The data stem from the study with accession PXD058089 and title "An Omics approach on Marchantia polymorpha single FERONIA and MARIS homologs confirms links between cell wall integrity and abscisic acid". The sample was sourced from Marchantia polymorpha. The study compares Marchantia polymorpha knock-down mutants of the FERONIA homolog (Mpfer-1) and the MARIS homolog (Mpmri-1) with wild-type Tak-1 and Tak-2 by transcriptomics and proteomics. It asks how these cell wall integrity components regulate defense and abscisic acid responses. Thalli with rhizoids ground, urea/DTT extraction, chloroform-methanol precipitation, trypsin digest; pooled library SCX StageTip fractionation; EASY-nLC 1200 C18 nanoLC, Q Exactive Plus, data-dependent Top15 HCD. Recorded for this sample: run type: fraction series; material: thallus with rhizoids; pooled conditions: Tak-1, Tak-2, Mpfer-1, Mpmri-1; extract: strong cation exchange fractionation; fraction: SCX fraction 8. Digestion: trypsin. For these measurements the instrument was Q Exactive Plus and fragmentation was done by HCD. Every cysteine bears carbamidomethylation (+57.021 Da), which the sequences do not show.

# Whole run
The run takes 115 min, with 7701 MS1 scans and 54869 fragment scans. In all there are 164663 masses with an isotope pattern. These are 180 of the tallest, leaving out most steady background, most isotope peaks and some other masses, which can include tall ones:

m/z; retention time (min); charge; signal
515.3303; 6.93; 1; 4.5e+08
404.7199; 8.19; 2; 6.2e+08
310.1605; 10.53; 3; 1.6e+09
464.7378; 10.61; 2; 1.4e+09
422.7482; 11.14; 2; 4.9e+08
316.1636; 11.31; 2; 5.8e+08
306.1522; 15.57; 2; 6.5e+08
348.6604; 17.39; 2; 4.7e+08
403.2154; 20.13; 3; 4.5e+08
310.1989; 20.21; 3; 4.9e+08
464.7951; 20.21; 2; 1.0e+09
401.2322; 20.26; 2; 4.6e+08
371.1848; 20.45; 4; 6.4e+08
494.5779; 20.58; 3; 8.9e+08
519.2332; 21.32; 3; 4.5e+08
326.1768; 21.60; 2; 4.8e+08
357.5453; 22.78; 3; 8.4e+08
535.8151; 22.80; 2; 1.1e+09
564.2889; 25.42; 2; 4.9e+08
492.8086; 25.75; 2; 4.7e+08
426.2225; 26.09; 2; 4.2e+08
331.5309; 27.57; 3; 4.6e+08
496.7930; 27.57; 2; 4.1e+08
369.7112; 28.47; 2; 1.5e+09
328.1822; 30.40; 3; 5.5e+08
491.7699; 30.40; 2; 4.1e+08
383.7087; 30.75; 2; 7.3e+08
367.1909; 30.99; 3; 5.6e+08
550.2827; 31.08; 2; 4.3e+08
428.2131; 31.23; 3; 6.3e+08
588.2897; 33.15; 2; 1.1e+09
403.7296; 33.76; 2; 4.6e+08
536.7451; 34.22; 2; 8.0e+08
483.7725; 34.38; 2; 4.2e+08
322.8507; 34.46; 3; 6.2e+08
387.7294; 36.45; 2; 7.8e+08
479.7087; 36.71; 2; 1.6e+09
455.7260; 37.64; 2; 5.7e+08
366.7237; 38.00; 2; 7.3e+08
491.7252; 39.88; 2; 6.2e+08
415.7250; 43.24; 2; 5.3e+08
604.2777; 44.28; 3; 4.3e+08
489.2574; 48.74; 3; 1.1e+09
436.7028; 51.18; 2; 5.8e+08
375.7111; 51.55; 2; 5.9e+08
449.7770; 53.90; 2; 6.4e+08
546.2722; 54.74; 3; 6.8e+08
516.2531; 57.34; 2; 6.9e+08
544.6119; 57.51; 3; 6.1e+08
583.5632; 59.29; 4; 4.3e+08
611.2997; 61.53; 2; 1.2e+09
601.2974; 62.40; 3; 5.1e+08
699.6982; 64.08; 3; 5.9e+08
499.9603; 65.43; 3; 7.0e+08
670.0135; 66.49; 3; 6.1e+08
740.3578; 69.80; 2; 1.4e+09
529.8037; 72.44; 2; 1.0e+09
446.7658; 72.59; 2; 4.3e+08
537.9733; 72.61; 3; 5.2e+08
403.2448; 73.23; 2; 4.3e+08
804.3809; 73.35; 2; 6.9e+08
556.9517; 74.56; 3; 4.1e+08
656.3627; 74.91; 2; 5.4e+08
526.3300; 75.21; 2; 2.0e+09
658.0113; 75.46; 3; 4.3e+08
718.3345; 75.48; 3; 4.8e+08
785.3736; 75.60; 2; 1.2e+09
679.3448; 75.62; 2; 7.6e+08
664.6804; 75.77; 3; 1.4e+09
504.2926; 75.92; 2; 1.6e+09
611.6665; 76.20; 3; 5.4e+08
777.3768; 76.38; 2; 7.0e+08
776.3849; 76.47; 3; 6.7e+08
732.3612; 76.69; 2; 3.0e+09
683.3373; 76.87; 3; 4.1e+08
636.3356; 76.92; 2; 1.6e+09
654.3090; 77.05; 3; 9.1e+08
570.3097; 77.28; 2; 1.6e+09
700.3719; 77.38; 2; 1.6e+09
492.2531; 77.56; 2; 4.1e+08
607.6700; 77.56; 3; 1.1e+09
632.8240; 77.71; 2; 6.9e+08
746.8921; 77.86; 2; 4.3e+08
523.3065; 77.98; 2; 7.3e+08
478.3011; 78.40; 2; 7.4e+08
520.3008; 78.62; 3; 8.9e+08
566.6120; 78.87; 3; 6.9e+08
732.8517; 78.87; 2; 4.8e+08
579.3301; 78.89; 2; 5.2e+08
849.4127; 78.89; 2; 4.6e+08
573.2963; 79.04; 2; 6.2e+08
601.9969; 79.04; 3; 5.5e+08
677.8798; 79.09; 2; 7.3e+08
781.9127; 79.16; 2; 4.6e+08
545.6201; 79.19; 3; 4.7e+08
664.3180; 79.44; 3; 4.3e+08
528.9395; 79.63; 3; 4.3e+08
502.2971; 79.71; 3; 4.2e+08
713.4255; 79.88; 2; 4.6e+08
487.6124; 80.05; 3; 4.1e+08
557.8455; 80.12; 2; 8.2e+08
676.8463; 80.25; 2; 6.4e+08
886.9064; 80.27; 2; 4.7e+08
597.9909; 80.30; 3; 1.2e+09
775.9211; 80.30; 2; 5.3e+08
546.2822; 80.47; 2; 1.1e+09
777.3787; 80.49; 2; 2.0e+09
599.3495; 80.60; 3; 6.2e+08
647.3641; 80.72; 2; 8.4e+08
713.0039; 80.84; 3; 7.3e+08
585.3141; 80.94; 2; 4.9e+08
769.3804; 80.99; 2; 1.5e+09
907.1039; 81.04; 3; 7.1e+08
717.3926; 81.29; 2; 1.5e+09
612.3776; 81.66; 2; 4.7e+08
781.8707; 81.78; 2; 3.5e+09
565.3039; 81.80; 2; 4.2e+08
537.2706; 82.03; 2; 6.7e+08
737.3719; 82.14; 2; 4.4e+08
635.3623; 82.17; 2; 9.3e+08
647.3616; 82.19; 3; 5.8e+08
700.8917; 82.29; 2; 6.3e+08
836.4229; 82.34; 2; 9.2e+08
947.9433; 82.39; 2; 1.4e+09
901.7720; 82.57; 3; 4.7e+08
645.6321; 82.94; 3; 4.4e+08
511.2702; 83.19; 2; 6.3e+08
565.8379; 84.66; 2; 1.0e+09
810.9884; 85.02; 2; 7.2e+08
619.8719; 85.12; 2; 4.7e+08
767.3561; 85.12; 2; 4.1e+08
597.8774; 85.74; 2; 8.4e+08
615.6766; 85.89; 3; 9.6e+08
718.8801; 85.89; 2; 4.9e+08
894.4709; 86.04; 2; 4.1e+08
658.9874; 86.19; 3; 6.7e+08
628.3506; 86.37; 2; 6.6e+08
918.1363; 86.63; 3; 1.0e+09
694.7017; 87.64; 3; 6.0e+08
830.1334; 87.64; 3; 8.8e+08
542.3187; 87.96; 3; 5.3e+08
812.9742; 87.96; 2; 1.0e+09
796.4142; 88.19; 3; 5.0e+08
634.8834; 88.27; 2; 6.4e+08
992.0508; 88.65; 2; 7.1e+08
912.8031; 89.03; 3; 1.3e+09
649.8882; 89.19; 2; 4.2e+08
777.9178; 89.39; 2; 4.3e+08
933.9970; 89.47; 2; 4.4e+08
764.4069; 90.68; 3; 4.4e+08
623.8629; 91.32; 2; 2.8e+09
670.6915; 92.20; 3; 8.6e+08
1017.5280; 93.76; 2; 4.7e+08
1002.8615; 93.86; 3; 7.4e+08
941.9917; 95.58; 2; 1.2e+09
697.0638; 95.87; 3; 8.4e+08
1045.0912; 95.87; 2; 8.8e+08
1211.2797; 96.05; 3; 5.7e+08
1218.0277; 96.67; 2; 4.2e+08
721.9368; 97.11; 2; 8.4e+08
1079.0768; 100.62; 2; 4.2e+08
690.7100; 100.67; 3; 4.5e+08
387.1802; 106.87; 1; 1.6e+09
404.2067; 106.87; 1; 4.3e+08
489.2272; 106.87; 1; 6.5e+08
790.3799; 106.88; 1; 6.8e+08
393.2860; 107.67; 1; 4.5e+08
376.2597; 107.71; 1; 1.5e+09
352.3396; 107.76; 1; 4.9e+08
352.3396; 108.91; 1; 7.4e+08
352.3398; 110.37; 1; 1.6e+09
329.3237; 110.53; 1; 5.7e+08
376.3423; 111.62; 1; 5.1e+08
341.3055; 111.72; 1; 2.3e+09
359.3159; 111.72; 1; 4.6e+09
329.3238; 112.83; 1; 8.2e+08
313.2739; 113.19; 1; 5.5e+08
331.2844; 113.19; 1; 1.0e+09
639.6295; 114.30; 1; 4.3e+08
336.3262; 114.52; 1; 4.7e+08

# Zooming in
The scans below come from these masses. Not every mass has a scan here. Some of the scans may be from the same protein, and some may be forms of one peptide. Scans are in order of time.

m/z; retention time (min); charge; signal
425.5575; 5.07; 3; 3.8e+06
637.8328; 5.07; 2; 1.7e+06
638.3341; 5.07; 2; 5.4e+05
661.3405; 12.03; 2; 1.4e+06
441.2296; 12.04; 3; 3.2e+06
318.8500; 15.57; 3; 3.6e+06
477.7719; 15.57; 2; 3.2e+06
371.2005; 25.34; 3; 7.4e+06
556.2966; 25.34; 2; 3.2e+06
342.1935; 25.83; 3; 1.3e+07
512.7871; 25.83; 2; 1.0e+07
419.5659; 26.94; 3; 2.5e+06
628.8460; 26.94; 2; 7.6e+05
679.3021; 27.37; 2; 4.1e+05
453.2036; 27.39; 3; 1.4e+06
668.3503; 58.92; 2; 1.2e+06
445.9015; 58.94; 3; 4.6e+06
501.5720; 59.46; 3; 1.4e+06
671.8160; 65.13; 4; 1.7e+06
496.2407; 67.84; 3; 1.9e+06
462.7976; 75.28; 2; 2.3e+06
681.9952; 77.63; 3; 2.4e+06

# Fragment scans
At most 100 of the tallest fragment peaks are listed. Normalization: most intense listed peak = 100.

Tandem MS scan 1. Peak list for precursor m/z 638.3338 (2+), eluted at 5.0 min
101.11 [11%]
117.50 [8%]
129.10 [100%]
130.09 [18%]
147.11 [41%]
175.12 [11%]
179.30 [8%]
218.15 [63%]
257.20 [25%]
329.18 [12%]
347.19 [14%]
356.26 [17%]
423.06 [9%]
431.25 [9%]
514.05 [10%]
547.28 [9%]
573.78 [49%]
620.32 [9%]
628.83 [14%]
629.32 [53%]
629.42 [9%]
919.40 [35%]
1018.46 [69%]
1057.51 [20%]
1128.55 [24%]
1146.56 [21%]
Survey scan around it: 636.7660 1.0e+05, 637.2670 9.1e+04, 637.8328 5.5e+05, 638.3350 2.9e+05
Explained peaks:
101.11 a1
129.10 y1-H2O
130.09 y1-NH3
147.11 y1
218.15 y2
257.20 b2
329.18 y3-H2O
347.19 y3
356.26 b3
547.28 y5
573.78 y10++
628.83 p-H2O++
629.32 p-NH3++
919.40 y8
1018.46 y9
1057.51 b9
1128.55 b10
1146.56 y10
Peptide call: KKVNEEAEEAK isolated at M+1
Certainty: 0.99

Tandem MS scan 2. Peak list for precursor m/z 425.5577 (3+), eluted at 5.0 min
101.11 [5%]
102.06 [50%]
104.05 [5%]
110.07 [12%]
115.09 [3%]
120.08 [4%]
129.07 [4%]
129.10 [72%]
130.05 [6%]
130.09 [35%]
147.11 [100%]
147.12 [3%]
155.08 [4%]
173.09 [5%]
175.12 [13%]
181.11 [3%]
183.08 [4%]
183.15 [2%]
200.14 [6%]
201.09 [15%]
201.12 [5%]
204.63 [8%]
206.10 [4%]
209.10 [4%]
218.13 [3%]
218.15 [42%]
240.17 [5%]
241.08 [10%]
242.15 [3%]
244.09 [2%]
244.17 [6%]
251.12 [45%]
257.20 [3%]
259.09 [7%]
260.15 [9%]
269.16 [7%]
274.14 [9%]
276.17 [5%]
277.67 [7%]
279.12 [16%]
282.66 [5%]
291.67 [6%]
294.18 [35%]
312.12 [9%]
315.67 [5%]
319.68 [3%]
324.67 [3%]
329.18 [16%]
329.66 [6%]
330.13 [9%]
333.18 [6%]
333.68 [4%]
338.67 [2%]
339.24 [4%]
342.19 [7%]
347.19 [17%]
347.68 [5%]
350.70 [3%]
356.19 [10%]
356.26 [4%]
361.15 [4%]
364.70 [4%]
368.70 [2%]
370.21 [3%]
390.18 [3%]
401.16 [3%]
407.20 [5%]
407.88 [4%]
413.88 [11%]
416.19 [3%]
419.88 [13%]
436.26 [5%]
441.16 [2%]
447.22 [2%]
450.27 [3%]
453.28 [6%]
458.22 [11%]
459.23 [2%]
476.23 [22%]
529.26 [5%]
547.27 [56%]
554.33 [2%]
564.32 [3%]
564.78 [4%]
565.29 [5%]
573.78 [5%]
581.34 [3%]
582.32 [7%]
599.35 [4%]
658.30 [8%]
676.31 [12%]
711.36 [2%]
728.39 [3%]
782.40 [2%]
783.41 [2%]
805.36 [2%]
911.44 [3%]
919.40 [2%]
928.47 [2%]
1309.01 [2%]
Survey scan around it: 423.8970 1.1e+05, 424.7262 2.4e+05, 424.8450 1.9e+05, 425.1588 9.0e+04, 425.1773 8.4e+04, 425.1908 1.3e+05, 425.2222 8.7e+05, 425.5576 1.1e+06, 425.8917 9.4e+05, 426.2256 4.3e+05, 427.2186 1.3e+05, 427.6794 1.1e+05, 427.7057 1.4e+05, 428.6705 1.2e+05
Explained peaks:
101.11 a1
102.06 immonium E
129.10 b2++
130.09 y1-NH3
147.11 y1
173.09 int EA-CO
183.08 int EA-H2O
200.14 y2-H2O
201.09 int EA
201.12 y2-NH3
218.15 y2
240.17 b2-NH3
241.08 int EE-H2O
244.09 int NE
257.20 b2
259.09 int EE
291.67 b5-NH3++
312.12 int EEA-H2O
329.18 y3-H2O
330.13 int EEA
339.24 b3-NH3
347.19 y3
356.19 b6-NH3++
356.26 b3
364.70 b6++
401.16 int AEEA
419.88 p-NH3+++
453.28 b4-NH3
458.22 y4-H2O
476.23 y4
529.26 b9++
547.27 y5
564.78 b10++
573.78 y10++
581.34 b5-H2O
582.32 b5-NH3
599.35 b5
658.30 y6-H2O
676.31 y6
711.36 b6-NH3
728.39 b6
782.40 b7-NH3
805.36 y7
911.44 b8-NH3
919.40 y8
928.47 b8
Peptide call: KKVNEEAEEAK
Certainty: 0.99

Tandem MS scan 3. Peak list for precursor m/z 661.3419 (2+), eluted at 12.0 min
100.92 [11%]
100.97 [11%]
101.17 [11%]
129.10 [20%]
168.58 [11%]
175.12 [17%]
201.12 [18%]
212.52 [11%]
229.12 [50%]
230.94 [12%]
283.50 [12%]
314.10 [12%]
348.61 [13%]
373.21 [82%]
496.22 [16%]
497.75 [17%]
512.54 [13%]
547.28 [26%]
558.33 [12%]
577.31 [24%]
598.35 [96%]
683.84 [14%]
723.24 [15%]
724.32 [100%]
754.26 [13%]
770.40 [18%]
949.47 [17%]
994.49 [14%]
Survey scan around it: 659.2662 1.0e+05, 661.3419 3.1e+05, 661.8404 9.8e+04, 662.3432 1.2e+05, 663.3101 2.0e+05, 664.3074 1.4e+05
Explained peaks:
129.10 y1-H2O
201.12 a2
229.12 b2
373.21 y3
497.75 y9++
547.28 y10++
598.35 y5
724.32 b7
770.40 y7
949.47 b9
994.49 y9
Peptide call: VEVSHGDPKPEK
Certainty: 0.90

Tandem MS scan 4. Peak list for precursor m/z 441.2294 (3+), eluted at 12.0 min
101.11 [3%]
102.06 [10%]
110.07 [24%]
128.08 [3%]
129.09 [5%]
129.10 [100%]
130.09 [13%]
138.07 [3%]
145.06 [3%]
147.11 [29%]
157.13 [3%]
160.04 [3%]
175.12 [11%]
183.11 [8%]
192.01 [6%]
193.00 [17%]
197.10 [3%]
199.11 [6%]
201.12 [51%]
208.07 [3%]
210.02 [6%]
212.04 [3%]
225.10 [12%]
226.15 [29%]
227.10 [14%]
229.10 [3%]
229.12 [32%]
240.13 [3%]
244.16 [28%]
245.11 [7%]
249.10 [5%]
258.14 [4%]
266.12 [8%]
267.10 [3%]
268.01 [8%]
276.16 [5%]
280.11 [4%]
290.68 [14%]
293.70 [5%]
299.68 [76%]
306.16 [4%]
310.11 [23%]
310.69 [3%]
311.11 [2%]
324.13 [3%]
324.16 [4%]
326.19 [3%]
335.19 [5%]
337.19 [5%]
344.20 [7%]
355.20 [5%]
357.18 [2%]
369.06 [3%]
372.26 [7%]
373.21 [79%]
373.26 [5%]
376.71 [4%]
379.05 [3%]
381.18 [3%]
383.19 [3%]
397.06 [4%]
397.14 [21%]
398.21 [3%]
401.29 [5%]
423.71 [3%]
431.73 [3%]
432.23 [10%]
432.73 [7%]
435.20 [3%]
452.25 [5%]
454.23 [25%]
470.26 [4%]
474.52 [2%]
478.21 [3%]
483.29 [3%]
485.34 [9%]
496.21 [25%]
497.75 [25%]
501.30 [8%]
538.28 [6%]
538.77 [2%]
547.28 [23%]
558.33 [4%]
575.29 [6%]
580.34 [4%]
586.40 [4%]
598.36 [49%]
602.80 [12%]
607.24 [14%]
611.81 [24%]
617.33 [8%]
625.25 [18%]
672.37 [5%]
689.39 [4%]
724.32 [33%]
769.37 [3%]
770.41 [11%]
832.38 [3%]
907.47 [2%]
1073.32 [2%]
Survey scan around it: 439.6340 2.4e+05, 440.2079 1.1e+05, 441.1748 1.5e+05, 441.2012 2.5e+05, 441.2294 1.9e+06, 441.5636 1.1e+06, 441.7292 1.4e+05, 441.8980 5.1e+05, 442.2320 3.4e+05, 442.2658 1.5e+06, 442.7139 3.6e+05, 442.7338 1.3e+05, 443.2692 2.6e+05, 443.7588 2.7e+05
The same neutral mass as scan 3, at another charge and at about the same time. Recurring here: scan 3's b2, b7, y3, y5, y7, y9++ and y10++.
Explained peaks:
101.11 immonium K
102.06 immonium E
110.07 immonium H
129.10 y1-H2O
130.09 y1-NH3
147.11 y1
197.10 int SH-CO
199.11 int PE-CO
201.12 a2
225.10 int SH
226.15 int PK
227.10 int PE
229.12 b2
258.14 y2-H2O
276.16 y2
290.68 y5-H2O++
299.68 y5++
306.16 int VSH-H2O
310.11 int HGD
324.16 int VSH
355.20 y3-H2O
373.21 y3
397.14 int SHGD
452.25 int PKPE
454.23 y8++
483.29 y4-H2O
497.75 y9++
501.30 y4
538.28 y10-H2O++
538.77 y10-NH3++
547.28 y10++
580.34 y5-H2O
598.36 y5
602.80 y11-H2O++
611.81 y11++
724.32 b7
770.41 y7
907.47 y8
Peptide call: VEVSHGDPKPEK
Certainty: 0.99

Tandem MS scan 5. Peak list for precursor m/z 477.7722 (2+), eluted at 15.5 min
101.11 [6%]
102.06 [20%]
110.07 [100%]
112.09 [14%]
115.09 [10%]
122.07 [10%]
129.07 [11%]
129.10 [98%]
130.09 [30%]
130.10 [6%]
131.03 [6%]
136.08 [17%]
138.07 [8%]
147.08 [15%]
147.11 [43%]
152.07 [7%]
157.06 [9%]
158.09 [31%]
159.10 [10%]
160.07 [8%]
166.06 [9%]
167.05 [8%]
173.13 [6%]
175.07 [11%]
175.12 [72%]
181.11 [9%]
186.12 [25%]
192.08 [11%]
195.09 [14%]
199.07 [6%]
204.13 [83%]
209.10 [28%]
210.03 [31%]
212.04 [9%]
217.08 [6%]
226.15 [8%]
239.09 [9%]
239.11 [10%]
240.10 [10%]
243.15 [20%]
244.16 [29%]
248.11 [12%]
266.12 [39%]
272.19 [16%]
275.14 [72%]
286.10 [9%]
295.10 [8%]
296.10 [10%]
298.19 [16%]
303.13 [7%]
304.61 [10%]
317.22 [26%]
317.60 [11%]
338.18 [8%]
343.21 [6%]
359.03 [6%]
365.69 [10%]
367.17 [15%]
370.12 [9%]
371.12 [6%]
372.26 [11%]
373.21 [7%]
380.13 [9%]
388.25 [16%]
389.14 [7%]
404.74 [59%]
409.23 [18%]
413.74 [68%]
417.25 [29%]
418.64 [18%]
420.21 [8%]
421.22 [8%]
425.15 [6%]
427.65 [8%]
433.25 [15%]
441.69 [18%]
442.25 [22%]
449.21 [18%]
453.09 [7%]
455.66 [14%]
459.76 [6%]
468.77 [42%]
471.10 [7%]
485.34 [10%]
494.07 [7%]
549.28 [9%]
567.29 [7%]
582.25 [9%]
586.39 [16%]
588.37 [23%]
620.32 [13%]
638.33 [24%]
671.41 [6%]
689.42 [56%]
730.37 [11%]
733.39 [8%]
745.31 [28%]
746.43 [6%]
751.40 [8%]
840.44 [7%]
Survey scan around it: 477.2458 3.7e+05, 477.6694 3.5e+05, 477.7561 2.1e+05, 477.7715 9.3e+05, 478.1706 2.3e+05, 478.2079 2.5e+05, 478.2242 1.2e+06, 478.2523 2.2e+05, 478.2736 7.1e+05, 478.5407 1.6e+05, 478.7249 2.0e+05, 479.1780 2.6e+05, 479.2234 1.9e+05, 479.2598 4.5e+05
Explained peaks:
101.11 immonium K
110.07 immonium H
129.07 b2
129.10 y1-H2O
130.09 y1-NH3
147.11 y1
186.12 y2-H2O
195.09 int GH
204.13 y2
239.11 int HT
244.16 y5++
248.11 b3-H2O
266.12 b3
275.14 b6-H2O++
317.22 y3
367.17 b4
373.21 int TTVA
388.25 y4
404.74 y8-H2O++
413.74 y8++
433.25 y9-H2O++
442.25 y9++
468.77 p-H2O++
549.28 b6-H2O
567.29 b6
588.37 y6
620.32 b7-H2O
638.33 b7
671.41 y7-H2O
689.42 y7
733.39 b8-H2O
751.40 b8
Peptide call: AGHTTVALGK
Certainty: 0.99

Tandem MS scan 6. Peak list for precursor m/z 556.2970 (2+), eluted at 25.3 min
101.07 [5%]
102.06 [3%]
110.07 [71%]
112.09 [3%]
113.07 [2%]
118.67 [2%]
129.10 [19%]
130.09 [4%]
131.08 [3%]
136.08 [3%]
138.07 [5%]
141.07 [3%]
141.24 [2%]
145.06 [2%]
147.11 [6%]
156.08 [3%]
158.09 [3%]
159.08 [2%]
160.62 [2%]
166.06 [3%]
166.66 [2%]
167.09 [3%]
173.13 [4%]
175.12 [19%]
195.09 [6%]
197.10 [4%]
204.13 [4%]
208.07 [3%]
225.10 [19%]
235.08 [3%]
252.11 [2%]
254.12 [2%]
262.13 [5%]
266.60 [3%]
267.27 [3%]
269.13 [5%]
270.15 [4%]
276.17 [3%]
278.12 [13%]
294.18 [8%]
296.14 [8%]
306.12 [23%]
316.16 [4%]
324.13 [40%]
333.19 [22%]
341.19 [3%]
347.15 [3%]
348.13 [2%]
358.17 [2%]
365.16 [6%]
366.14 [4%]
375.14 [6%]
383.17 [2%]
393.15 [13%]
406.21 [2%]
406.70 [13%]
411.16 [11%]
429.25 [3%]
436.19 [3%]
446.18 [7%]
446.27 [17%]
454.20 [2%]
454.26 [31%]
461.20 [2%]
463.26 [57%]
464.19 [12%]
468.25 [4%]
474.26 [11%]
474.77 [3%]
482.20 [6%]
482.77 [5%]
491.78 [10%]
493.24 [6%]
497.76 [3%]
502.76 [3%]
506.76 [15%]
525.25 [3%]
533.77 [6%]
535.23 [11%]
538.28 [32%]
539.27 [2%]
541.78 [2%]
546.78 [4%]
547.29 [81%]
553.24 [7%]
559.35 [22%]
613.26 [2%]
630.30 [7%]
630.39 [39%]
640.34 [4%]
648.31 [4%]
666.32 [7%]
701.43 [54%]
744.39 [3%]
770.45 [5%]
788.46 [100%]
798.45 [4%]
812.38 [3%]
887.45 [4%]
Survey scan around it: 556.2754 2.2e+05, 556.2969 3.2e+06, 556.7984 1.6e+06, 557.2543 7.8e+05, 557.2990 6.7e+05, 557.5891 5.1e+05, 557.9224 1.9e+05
Explained peaks:
102.06 a1
110.07 immonium H
112.09 immonium R-NH3
158.09 y1-NH3
159.08 a2
167.09 int GH-CO
175.12 y1
195.09 int GH
197.10 int HS-CO
225.10 int HS
276.17 y2
296.14 a3
306.12 b3-H2O
316.16 y3-NH3
324.13 b3
333.19 y3
383.17 a4
393.15 b4-H2O
411.16 b4
429.25 y4-NH3
446.27 y4
454.26 y9-H2O++
463.26 y9++
464.19 b5-H2O
482.20 b5
482.77 y10-H2O++
491.78 y10++
535.23 b6-H2O
547.29 p-H2O++
553.24 b6
559.35 y5
630.39 y6
648.31 b7-H2O
666.32 b7
701.43 y7
770.45 y8-H2O
788.46 y8
Peptide call: EGHSAALIGTR
Certainty: 0.99

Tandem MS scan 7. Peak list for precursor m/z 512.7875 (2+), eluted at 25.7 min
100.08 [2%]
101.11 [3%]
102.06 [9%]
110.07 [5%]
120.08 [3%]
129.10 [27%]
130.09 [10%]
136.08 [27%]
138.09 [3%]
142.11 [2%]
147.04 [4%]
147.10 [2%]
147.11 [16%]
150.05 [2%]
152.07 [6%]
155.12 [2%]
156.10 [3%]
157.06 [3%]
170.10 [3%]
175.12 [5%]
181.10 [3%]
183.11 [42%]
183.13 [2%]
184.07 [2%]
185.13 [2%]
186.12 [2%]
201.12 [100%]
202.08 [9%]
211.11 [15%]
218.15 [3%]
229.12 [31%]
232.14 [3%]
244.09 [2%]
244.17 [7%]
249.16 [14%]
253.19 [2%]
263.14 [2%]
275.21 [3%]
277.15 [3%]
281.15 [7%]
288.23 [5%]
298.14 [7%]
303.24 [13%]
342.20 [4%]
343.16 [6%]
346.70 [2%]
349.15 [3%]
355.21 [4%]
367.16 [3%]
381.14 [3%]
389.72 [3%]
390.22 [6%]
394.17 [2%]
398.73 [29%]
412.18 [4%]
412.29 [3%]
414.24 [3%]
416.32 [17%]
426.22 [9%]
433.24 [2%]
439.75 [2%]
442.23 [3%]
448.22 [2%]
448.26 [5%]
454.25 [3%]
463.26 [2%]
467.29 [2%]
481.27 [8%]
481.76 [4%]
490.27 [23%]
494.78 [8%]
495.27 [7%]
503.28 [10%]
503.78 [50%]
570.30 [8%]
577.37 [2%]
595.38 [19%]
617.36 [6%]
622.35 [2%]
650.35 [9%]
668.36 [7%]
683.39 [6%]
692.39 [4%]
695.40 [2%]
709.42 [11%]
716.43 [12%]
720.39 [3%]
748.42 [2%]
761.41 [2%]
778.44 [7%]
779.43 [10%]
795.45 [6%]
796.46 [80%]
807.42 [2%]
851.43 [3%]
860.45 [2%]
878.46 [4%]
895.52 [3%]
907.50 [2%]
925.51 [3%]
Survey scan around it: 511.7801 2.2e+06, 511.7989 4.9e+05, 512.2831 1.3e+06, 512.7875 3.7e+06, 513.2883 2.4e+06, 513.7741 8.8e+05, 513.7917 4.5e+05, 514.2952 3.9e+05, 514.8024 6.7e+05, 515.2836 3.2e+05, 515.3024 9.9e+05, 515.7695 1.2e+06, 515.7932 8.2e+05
Explained peaks:
101.11 immonium K
102.06 immonium E
110.07 immonium H
129.10 y1-H2O
130.09 y1-NH3
147.11 y1
201.12 a2
211.11 b2-H2O
218.15 y2
229.12 b2
342.20 b3
389.72 y7-H2O++
390.22 y7-NH3++
398.73 y7++
433.24 y4
454.25 y8-H2O++
463.26 y8++
503.78 p-H2O++
570.30 y5
683.39 y6
720.39 b6
778.44 y7-H2O
779.43 y7-NH3
796.46 y7
807.42 b7
860.45 b8-H2O
878.46 b8
907.50 y8-H2O
925.51 y8
Peptide call: VELLHQSAK
Certainty: 0.90

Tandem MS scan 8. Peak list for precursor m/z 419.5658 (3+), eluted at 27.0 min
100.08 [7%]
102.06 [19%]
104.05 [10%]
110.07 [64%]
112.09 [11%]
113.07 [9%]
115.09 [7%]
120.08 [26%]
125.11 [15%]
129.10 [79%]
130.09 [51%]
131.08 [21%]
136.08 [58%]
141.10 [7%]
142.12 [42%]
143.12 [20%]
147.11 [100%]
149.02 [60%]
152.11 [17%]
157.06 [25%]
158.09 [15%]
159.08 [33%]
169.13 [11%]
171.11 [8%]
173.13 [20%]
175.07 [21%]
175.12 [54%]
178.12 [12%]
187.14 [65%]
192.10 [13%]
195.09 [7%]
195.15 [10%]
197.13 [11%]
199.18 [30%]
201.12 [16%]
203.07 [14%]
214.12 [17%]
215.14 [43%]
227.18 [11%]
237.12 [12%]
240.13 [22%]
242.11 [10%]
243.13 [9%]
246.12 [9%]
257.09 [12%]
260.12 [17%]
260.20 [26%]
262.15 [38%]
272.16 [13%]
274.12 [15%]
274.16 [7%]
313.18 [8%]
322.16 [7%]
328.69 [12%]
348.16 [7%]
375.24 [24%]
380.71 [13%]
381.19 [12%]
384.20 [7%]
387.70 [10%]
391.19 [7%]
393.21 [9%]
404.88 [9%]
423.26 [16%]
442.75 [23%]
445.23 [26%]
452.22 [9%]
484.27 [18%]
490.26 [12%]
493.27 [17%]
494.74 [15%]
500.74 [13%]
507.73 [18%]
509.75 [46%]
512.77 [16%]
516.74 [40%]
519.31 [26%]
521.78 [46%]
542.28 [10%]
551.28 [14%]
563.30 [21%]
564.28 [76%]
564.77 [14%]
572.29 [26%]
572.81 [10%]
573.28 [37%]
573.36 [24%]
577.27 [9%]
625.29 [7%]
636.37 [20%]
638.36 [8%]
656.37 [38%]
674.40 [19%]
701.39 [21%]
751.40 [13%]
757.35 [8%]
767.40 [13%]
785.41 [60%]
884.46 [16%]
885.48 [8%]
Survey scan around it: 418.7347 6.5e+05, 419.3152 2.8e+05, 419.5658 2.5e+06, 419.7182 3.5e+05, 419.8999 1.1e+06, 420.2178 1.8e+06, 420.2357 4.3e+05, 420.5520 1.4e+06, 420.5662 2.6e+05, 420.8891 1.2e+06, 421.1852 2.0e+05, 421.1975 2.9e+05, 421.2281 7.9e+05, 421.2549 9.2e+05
Explained peaks:
102.06 immonium E
110.07 immonium H
129.10 y1-H2O
130.09 y1-NH3
147.11 y1
187.14 a2
197.13 b2-H2O
201.12 y4-NH3++
215.14 b2
242.11 int TGT-H2O
260.12 int TGT
260.20 y2
272.16 b3
328.69 y6++
384.20 y7-H2O++
393.21 y7++
442.75 y8++
484.27 y9-H2O++
493.27 y9++
512.77 y10-H2O++
519.31 y5
521.78 y10++
563.30 y11-H2O++
638.36 y6-H2O
656.37 y6
767.40 y7-H2O
785.41 y7
Peptide call: LTGTVEHTGTLK
Certainty: 0.99

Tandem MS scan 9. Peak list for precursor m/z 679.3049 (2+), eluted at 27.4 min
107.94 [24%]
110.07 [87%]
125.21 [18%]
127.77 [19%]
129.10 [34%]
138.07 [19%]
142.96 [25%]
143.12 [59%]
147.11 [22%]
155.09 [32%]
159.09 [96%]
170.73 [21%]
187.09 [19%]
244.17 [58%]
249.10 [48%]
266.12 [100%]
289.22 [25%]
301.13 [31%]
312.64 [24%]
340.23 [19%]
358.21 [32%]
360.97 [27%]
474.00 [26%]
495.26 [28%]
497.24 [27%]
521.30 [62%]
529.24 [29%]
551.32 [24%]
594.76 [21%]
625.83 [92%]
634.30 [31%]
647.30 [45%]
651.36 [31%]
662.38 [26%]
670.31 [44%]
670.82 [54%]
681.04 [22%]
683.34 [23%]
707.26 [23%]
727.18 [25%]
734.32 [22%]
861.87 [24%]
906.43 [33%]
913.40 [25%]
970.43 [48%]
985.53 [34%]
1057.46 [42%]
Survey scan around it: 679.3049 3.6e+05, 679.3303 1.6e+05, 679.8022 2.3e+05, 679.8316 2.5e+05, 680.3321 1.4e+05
Explained peaks:
110.07 immonium H
129.10 y1-H2O
147.11 y1
159.09 immonium W
244.17 y2
301.13 b3
358.21 y3
495.26 y4
497.24 y10-CH4SO++
529.24 y10++
647.30 p-CH4SO++
651.36 y6
707.26 b7
913.40 y8
970.43 y9
1057.46 y10
Peptide call: GGWSGM(+15.99)DGVHNPK
Certainty: 0.99

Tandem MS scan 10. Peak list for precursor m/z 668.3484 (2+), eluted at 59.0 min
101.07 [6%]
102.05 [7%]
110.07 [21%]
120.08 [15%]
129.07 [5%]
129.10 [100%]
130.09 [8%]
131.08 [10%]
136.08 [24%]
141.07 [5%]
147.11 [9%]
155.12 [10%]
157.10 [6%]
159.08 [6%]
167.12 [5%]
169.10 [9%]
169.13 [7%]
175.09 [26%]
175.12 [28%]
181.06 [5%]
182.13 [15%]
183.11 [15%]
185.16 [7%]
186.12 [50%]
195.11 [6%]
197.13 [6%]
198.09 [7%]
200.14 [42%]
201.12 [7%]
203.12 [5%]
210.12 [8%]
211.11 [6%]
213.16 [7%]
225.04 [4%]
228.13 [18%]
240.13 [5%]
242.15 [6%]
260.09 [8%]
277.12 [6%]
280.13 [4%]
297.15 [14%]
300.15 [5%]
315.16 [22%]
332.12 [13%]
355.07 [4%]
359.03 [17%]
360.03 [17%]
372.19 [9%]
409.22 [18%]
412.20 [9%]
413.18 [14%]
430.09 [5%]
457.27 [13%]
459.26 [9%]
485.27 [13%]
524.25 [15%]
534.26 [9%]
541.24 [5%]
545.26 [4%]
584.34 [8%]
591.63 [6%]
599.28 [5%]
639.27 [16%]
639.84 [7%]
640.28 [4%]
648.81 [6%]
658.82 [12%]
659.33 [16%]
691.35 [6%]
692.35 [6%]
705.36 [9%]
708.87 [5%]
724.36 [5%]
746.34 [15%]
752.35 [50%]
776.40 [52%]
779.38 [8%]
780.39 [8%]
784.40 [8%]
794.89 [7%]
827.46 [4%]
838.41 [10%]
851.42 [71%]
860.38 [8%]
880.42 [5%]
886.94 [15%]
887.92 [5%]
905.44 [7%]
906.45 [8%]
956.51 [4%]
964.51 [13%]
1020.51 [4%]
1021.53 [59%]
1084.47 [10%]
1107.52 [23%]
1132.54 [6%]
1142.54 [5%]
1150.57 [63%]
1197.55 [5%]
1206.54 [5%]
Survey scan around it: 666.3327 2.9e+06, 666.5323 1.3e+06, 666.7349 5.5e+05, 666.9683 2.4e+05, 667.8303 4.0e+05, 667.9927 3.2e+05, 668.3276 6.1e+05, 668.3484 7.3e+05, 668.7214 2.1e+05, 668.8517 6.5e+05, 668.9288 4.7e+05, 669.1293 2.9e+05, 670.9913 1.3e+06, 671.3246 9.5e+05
Explained peaks:
102.05 immonium E
120.08 immonium F
169.10 b2-NH3
175.12 y1
186.12 b2
297.15 b3-H2O
300.15 int EGI
315.16 b3
372.19 b4
409.22 y3
457.27 a5
485.27 b5
524.25 y4
584.34 b6
639.27 y5
639.84 y11++
752.35 y6
851.42 y7
964.51 y8
1021.53 y9
1150.57 y10
Peptide call: GKEGIVLDDSFR
Certainty: 0.99

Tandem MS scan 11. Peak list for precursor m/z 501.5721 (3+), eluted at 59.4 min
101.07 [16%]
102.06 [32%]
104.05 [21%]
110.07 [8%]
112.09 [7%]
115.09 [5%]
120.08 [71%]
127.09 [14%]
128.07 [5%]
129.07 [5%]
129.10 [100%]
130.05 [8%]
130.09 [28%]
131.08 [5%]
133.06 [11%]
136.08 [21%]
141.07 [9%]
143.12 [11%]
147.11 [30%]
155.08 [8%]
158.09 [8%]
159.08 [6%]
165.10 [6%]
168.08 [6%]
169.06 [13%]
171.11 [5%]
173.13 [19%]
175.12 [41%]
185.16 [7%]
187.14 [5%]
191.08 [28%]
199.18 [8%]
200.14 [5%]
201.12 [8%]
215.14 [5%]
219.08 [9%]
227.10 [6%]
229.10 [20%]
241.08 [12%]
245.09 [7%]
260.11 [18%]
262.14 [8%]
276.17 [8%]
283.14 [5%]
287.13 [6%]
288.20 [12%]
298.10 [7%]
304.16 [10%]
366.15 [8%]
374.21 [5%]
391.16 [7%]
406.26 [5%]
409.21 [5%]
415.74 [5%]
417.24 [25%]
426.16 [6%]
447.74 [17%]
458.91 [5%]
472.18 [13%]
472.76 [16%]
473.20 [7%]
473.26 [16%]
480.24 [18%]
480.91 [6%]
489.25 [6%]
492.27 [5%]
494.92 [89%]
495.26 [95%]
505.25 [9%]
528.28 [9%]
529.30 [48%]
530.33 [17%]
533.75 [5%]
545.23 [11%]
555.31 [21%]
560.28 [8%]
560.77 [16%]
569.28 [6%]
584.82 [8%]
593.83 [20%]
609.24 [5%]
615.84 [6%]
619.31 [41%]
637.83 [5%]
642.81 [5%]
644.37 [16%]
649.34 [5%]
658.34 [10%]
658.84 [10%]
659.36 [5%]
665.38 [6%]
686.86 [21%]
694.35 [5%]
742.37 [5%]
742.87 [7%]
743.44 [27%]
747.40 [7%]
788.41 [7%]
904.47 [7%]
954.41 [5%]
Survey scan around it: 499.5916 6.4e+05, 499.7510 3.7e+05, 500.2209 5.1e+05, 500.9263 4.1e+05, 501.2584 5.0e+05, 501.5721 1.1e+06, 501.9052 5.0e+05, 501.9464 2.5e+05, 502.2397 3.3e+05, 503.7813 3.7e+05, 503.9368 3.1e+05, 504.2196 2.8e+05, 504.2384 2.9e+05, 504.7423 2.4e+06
Explained peaks:
101.07 immonium Q
104.05 immonium M
120.08 immonium F
129.10 y1-H2O
130.09 y1-NH3
147.11 y1
155.08 b2-CH4SO
191.08 a2
219.08 b2
262.14 y2
366.15 b3
374.21 y6++
391.16 int FQD
415.74 y7-CH4SO++
447.74 y7++
473.26 y8-CH4SO++
480.24 p-CH4SO+++
505.25 y8++
545.23 b5-CH4SO
555.31 y5-CH4SO
560.28 y9-H2O++
560.77 y9-NH3++
569.28 y9++
609.24 b5
619.31 y5
642.81 y10++
747.40 y6
Peptide call: M(+15.99)AFQDFKPM(+15.99)IDK
Certainty: 0.99

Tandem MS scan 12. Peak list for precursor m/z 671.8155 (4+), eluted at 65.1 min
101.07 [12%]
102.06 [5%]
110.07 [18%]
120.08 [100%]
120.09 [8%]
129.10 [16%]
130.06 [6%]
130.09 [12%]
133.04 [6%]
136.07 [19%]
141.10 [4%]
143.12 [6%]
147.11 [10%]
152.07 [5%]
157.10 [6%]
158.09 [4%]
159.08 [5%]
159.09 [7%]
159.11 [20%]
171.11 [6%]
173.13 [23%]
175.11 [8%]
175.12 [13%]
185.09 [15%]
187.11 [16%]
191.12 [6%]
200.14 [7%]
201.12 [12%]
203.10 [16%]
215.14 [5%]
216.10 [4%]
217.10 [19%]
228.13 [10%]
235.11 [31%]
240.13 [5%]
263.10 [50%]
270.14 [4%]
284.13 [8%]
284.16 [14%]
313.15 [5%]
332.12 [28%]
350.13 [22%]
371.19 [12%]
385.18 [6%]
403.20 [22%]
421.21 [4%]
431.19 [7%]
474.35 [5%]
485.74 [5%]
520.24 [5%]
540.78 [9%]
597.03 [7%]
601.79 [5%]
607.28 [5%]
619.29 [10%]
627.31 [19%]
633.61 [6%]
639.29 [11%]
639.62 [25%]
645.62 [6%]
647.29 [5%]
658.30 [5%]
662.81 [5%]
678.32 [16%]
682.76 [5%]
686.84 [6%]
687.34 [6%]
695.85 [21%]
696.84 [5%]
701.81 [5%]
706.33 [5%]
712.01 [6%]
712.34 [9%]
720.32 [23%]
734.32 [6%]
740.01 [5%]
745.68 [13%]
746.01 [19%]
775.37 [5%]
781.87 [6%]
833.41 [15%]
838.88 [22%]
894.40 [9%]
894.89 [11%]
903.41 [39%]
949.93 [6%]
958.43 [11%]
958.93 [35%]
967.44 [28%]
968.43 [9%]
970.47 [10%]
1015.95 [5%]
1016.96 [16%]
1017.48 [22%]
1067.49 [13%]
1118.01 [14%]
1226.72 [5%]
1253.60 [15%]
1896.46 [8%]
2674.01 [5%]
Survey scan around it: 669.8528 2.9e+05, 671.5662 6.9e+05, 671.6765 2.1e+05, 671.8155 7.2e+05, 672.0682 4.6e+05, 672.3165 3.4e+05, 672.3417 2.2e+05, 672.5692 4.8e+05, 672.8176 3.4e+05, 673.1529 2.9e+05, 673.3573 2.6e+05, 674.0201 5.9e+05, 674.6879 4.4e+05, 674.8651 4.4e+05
Explained peaks:
101.07 immonium Q
102.06 immonium E
110.07 immonium H
120.08 immonium F
157.10 int PS-CO
158.09 y1-NH3
159.11 int SV-CO
173.13 int VT-CO
175.11 int TT-CO
175.12 y1
185.09 int PS
187.11 int SV
200.14 int VQ-CO
201.12 int VT
203.10 int TT
215.14 int LT
228.13 int VQ
235.11 a2
263.10 b2
284.16 int PSV
332.12 b3-H2O
350.13 b3
403.20 y3
431.19 b4-H2O
485.74 y8++
619.29 y5
627.31 y11++
678.32 y18+++
686.84 y12-H2O++
687.34 y12-NH3++
695.85 y12++
712.01 y19+++
712.34 y19+++ iso1
720.32 y6
745.68 y20+++
746.01 y20+++ iso1
781.87 y14++
833.41 y7
838.88 y15++
894.40 y16-H2O++
894.89 y16-NH3++
903.41 y16++
958.43 y17-H2O++
958.93 y17-NH3++
967.44 y17++
970.47 y8
1016.96 y18++
1067.49 y19++
1118.01 y20++
1253.60 y11
Peptide call: FDSVTTVQENGDHPSVHLTSEPMR isolated at M+1
Certainty: 0.99

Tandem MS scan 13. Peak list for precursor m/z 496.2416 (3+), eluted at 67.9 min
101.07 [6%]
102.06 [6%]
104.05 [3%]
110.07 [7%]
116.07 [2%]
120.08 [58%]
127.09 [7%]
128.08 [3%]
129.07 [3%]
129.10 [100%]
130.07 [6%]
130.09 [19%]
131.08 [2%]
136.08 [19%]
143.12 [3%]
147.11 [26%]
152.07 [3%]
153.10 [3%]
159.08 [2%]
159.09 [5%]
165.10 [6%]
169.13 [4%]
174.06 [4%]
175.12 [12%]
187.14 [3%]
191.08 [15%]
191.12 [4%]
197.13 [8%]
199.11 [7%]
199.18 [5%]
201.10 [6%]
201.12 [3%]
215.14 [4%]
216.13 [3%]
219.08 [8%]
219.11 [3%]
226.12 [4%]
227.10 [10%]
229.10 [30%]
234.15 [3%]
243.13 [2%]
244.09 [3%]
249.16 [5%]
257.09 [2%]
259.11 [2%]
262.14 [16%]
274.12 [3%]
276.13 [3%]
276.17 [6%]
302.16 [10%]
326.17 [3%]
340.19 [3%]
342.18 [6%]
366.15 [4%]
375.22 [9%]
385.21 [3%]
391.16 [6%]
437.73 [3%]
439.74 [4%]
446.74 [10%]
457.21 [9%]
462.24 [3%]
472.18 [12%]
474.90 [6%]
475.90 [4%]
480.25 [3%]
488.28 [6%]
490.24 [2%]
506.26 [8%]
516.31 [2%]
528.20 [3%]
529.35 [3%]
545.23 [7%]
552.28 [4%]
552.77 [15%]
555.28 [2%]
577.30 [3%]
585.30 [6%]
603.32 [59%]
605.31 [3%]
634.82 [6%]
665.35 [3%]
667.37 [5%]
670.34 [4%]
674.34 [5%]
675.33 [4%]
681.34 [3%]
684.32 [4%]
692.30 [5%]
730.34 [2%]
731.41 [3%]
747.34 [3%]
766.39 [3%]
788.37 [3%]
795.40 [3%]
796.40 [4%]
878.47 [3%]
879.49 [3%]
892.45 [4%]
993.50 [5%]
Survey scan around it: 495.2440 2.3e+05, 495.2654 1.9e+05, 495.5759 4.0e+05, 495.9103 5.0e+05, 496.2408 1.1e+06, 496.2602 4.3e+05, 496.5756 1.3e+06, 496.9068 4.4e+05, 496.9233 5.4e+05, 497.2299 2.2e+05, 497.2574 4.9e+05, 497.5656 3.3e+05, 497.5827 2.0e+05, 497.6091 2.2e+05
Relative to scan 11, the neutral mass is about 15.99 Da lighter. Shared peaks include that scan's b2, b3, y1 and y2. Shifted by that mass, divided by the ion's charge: that scan's y5 to 603.32, y6 to 731.41, y7++ to 439.74, y10++ to 634.82.
Explained peaks:
101.07 immonium Q
104.05 immonium M
120.08 immonium F
129.10 y1-H2O
130.09 y1-NH3
147.11 y1
191.08 a2
219.08 b2
262.14 y2
302.16 y5++
342.18 int PMI
366.15 b3
375.22 y3
391.16 int FQD
439.74 y7++
457.21 int PMID
474.90 p-CH4SO+++
490.24 p-H2O+++
506.26 y4
552.28 y9-H2O++
552.77 y9-NH3++
585.30 y5-H2O
603.32 y5
634.82 y10++
670.34 y11++
692.30 b6-CH4SO
731.41 y6
993.50 y8
Peptide call: M(+15.99)AFQDFKPMIDK
Certainty: 0.99

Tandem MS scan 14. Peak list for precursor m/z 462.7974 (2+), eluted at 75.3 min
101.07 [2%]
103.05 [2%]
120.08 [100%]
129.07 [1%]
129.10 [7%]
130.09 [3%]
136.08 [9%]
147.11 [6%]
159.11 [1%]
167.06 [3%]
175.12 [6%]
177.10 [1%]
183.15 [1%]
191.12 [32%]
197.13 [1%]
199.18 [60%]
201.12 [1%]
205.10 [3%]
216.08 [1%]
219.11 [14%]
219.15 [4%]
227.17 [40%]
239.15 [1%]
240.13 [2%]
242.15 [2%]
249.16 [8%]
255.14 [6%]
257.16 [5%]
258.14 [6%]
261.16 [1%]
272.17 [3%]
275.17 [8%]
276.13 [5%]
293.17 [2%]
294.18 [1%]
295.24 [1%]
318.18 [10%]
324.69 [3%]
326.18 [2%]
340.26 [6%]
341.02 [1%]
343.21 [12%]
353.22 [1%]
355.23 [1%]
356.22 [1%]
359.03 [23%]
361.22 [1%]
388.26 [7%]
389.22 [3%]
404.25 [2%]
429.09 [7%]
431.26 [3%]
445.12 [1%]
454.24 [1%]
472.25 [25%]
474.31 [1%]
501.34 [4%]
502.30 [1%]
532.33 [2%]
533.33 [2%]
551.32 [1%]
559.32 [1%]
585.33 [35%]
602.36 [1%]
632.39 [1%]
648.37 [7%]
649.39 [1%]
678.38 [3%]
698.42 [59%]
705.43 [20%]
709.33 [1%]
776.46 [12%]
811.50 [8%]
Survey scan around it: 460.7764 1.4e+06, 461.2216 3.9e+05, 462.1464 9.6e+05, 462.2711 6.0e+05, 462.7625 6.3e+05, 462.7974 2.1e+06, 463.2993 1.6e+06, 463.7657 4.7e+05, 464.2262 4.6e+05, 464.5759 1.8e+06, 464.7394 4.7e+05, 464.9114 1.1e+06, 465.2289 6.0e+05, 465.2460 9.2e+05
Explained peaks:
175.12 y1
199.18 a2
227.17 b2
255.14 y2-NH3
272.17 y2
293.17 y5++
326.18 y3-NH3
340.26 b3
343.21 y3
356.22 int LLE
454.24 y4-H2O
472.25 y4
585.33 y5
698.42 y6
811.50 y7
Peptide call: LLLLEAPR
Certainty: 0.99
Probable co-eluting peptide: FAGFLLQK [z=2] - y1 147.11, b2 219.11, y2 275.17, b3 276.13, y3 388.26, y4 501.34, y6 705.43, y7 776.46

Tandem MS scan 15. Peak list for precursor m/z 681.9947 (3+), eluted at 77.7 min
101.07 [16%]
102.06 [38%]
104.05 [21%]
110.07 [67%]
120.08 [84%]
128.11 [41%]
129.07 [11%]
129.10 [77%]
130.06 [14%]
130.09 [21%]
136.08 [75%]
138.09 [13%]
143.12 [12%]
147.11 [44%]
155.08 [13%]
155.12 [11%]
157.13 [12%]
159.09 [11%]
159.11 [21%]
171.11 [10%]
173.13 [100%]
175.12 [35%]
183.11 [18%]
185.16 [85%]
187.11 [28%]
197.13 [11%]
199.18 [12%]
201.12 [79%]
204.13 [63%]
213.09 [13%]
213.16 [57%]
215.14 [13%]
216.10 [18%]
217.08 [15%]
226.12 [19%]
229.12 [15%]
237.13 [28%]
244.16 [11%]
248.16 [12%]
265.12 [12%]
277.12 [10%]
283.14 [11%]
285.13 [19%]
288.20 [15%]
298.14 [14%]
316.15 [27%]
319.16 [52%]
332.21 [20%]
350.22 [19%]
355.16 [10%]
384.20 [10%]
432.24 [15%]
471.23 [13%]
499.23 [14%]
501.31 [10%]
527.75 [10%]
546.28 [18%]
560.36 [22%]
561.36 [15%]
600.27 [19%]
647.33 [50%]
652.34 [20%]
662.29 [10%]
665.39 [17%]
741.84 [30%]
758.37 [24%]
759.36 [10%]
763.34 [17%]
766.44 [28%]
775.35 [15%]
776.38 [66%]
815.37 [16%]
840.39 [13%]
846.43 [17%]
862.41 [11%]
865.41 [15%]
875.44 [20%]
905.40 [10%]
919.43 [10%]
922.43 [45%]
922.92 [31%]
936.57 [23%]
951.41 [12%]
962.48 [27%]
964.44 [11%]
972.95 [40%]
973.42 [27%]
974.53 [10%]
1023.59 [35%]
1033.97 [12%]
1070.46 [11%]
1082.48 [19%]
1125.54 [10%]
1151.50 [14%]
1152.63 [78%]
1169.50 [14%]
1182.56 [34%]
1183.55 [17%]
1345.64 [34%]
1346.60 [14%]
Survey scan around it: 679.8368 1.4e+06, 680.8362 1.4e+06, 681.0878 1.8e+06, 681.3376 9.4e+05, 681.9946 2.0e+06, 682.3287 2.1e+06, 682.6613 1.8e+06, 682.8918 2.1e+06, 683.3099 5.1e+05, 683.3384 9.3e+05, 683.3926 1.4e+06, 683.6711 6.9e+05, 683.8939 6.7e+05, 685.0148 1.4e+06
Explained peaks:
102.06 immonium E
110.07 immonium H
120.08 immonium F
129.10 y1-H2O
130.09 y1-NH3
136.08 immonium Y
147.11 y1
173.13 a2
183.11 b2-H2O
187.11 y2-NH3
201.12 b2
204.13 y2
216.10 int TN
217.08 int TD
229.12 int VE
285.13 int FH
298.14 b3-H2O
316.15 b3
319.16 y3
384.20 int VFH
432.24 y4
499.23 int DVFH
546.28 y5
647.33 y6
741.84 y13++
758.37 y7-H2O
759.36 y7-NH3
776.38 y7
815.37 y14++
862.41 b7
875.44 y8
919.43 b8
922.43 y16++
962.48 y9
964.44 y17-NH3++
972.95 y17++
1082.48 b9
1125.54 y10
1151.50 b10-H2O
1182.56 y11
1345.64 y12
Peptide call: VTDVFHYGYSVETNIDGK
Certainty: 0.99

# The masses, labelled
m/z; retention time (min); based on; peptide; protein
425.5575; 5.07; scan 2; KKVNEEAEEAK; Uncharacterized protein (A0A2R6X7N6)
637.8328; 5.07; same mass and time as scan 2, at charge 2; KKVNEEAEEAK; Uncharacterized protein (A0A2R6X7N6)
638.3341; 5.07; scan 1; KKVNEEAEEAK isolated at M+1; Uncharacterized protein (A0A2R6X7N6)
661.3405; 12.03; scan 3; VEVSHGDPKPEK; Uncharacterized protein (A0A2R6X7N6)
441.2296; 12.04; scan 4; VEVSHGDPKPEK; Uncharacterized protein (A0A2R6X7N6)
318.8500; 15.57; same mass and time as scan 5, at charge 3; AGHTTVALGK; Uncharacterized protein (A0A2R6X7N6)
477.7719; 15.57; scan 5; AGHTTVALGK; Uncharacterized protein (A0A2R6X7N6)
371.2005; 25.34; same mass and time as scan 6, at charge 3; EGHSAALIGTR; Uncharacterized protein (A0A2R6X7N6)
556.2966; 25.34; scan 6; EGHSAALIGTR; Uncharacterized protein (A0A2R6X7N6)
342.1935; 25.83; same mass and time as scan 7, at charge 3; VELLHQSAK; Uncharacterized protein (A0A176VIM7)
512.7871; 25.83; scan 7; VELLHQSAK; Uncharacterized protein (A0A176VIM7)
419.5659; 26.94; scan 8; LTGTVEHTGTLK; Uncharacterized protein (A0A176VIM7)
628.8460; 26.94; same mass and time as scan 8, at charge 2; LTGTVEHTGTLK; Uncharacterized protein (A0A176VIM7)
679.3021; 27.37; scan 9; GGWSGM(+15.99)DGVHNPK; Uncharacterized protein (A0A176VIM7)
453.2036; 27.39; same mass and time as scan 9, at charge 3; GGWSGM(+15.99)DGVHNPK; Uncharacterized protein (A0A176VIM7)
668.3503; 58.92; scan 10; GKEGIVLDDSFR; Uncharacterized protein (A0A2R6X7N6)
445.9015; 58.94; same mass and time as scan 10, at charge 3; GKEGIVLDDSFR; Uncharacterized protein (A0A2R6X7N6)
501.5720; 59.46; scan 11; M(+15.99)AFQDFKPM(+15.99)IDK; Uncharacterized protein (A0A2R6X7N6)
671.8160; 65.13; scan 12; FDSVTTVQENGDHPSVHLTSEPMR isolated at M+1; Uncharacterized protein (A0A176VIM7)
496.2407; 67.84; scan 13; M(+15.99)AFQDFKPMIDK; Uncharacterized protein (A0A2R6X7N6)
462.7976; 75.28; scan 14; LLLLEAPR; Uncharacterized protein (A0A176VIM7)
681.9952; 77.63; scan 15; VTDVFHYGYSVETNIDGK; Uncharacterized protein (A0A2R6X7N6)

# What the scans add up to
- Scans 1, 2, 3, 4, 5, 6, 10, 11, 13 and 15: 7 peptides of Uncharacterized protein (MARPO_0031s0090, A0A2R6X7N6). These scans cover residues 138-148, 245-254, 335-346, 367-378, 392-403, 409-426 and 450-460 of its 554 residues.
- Scans 7, 8, 9, 12 and 14: 5 peptides of Uncharacterized protein (AXG93_4010s1000, A0A176VIM7). These scans cover residues 212-220, 348-360, 683-690, 1074-1097 and 1248-1259 of its 1317 residues.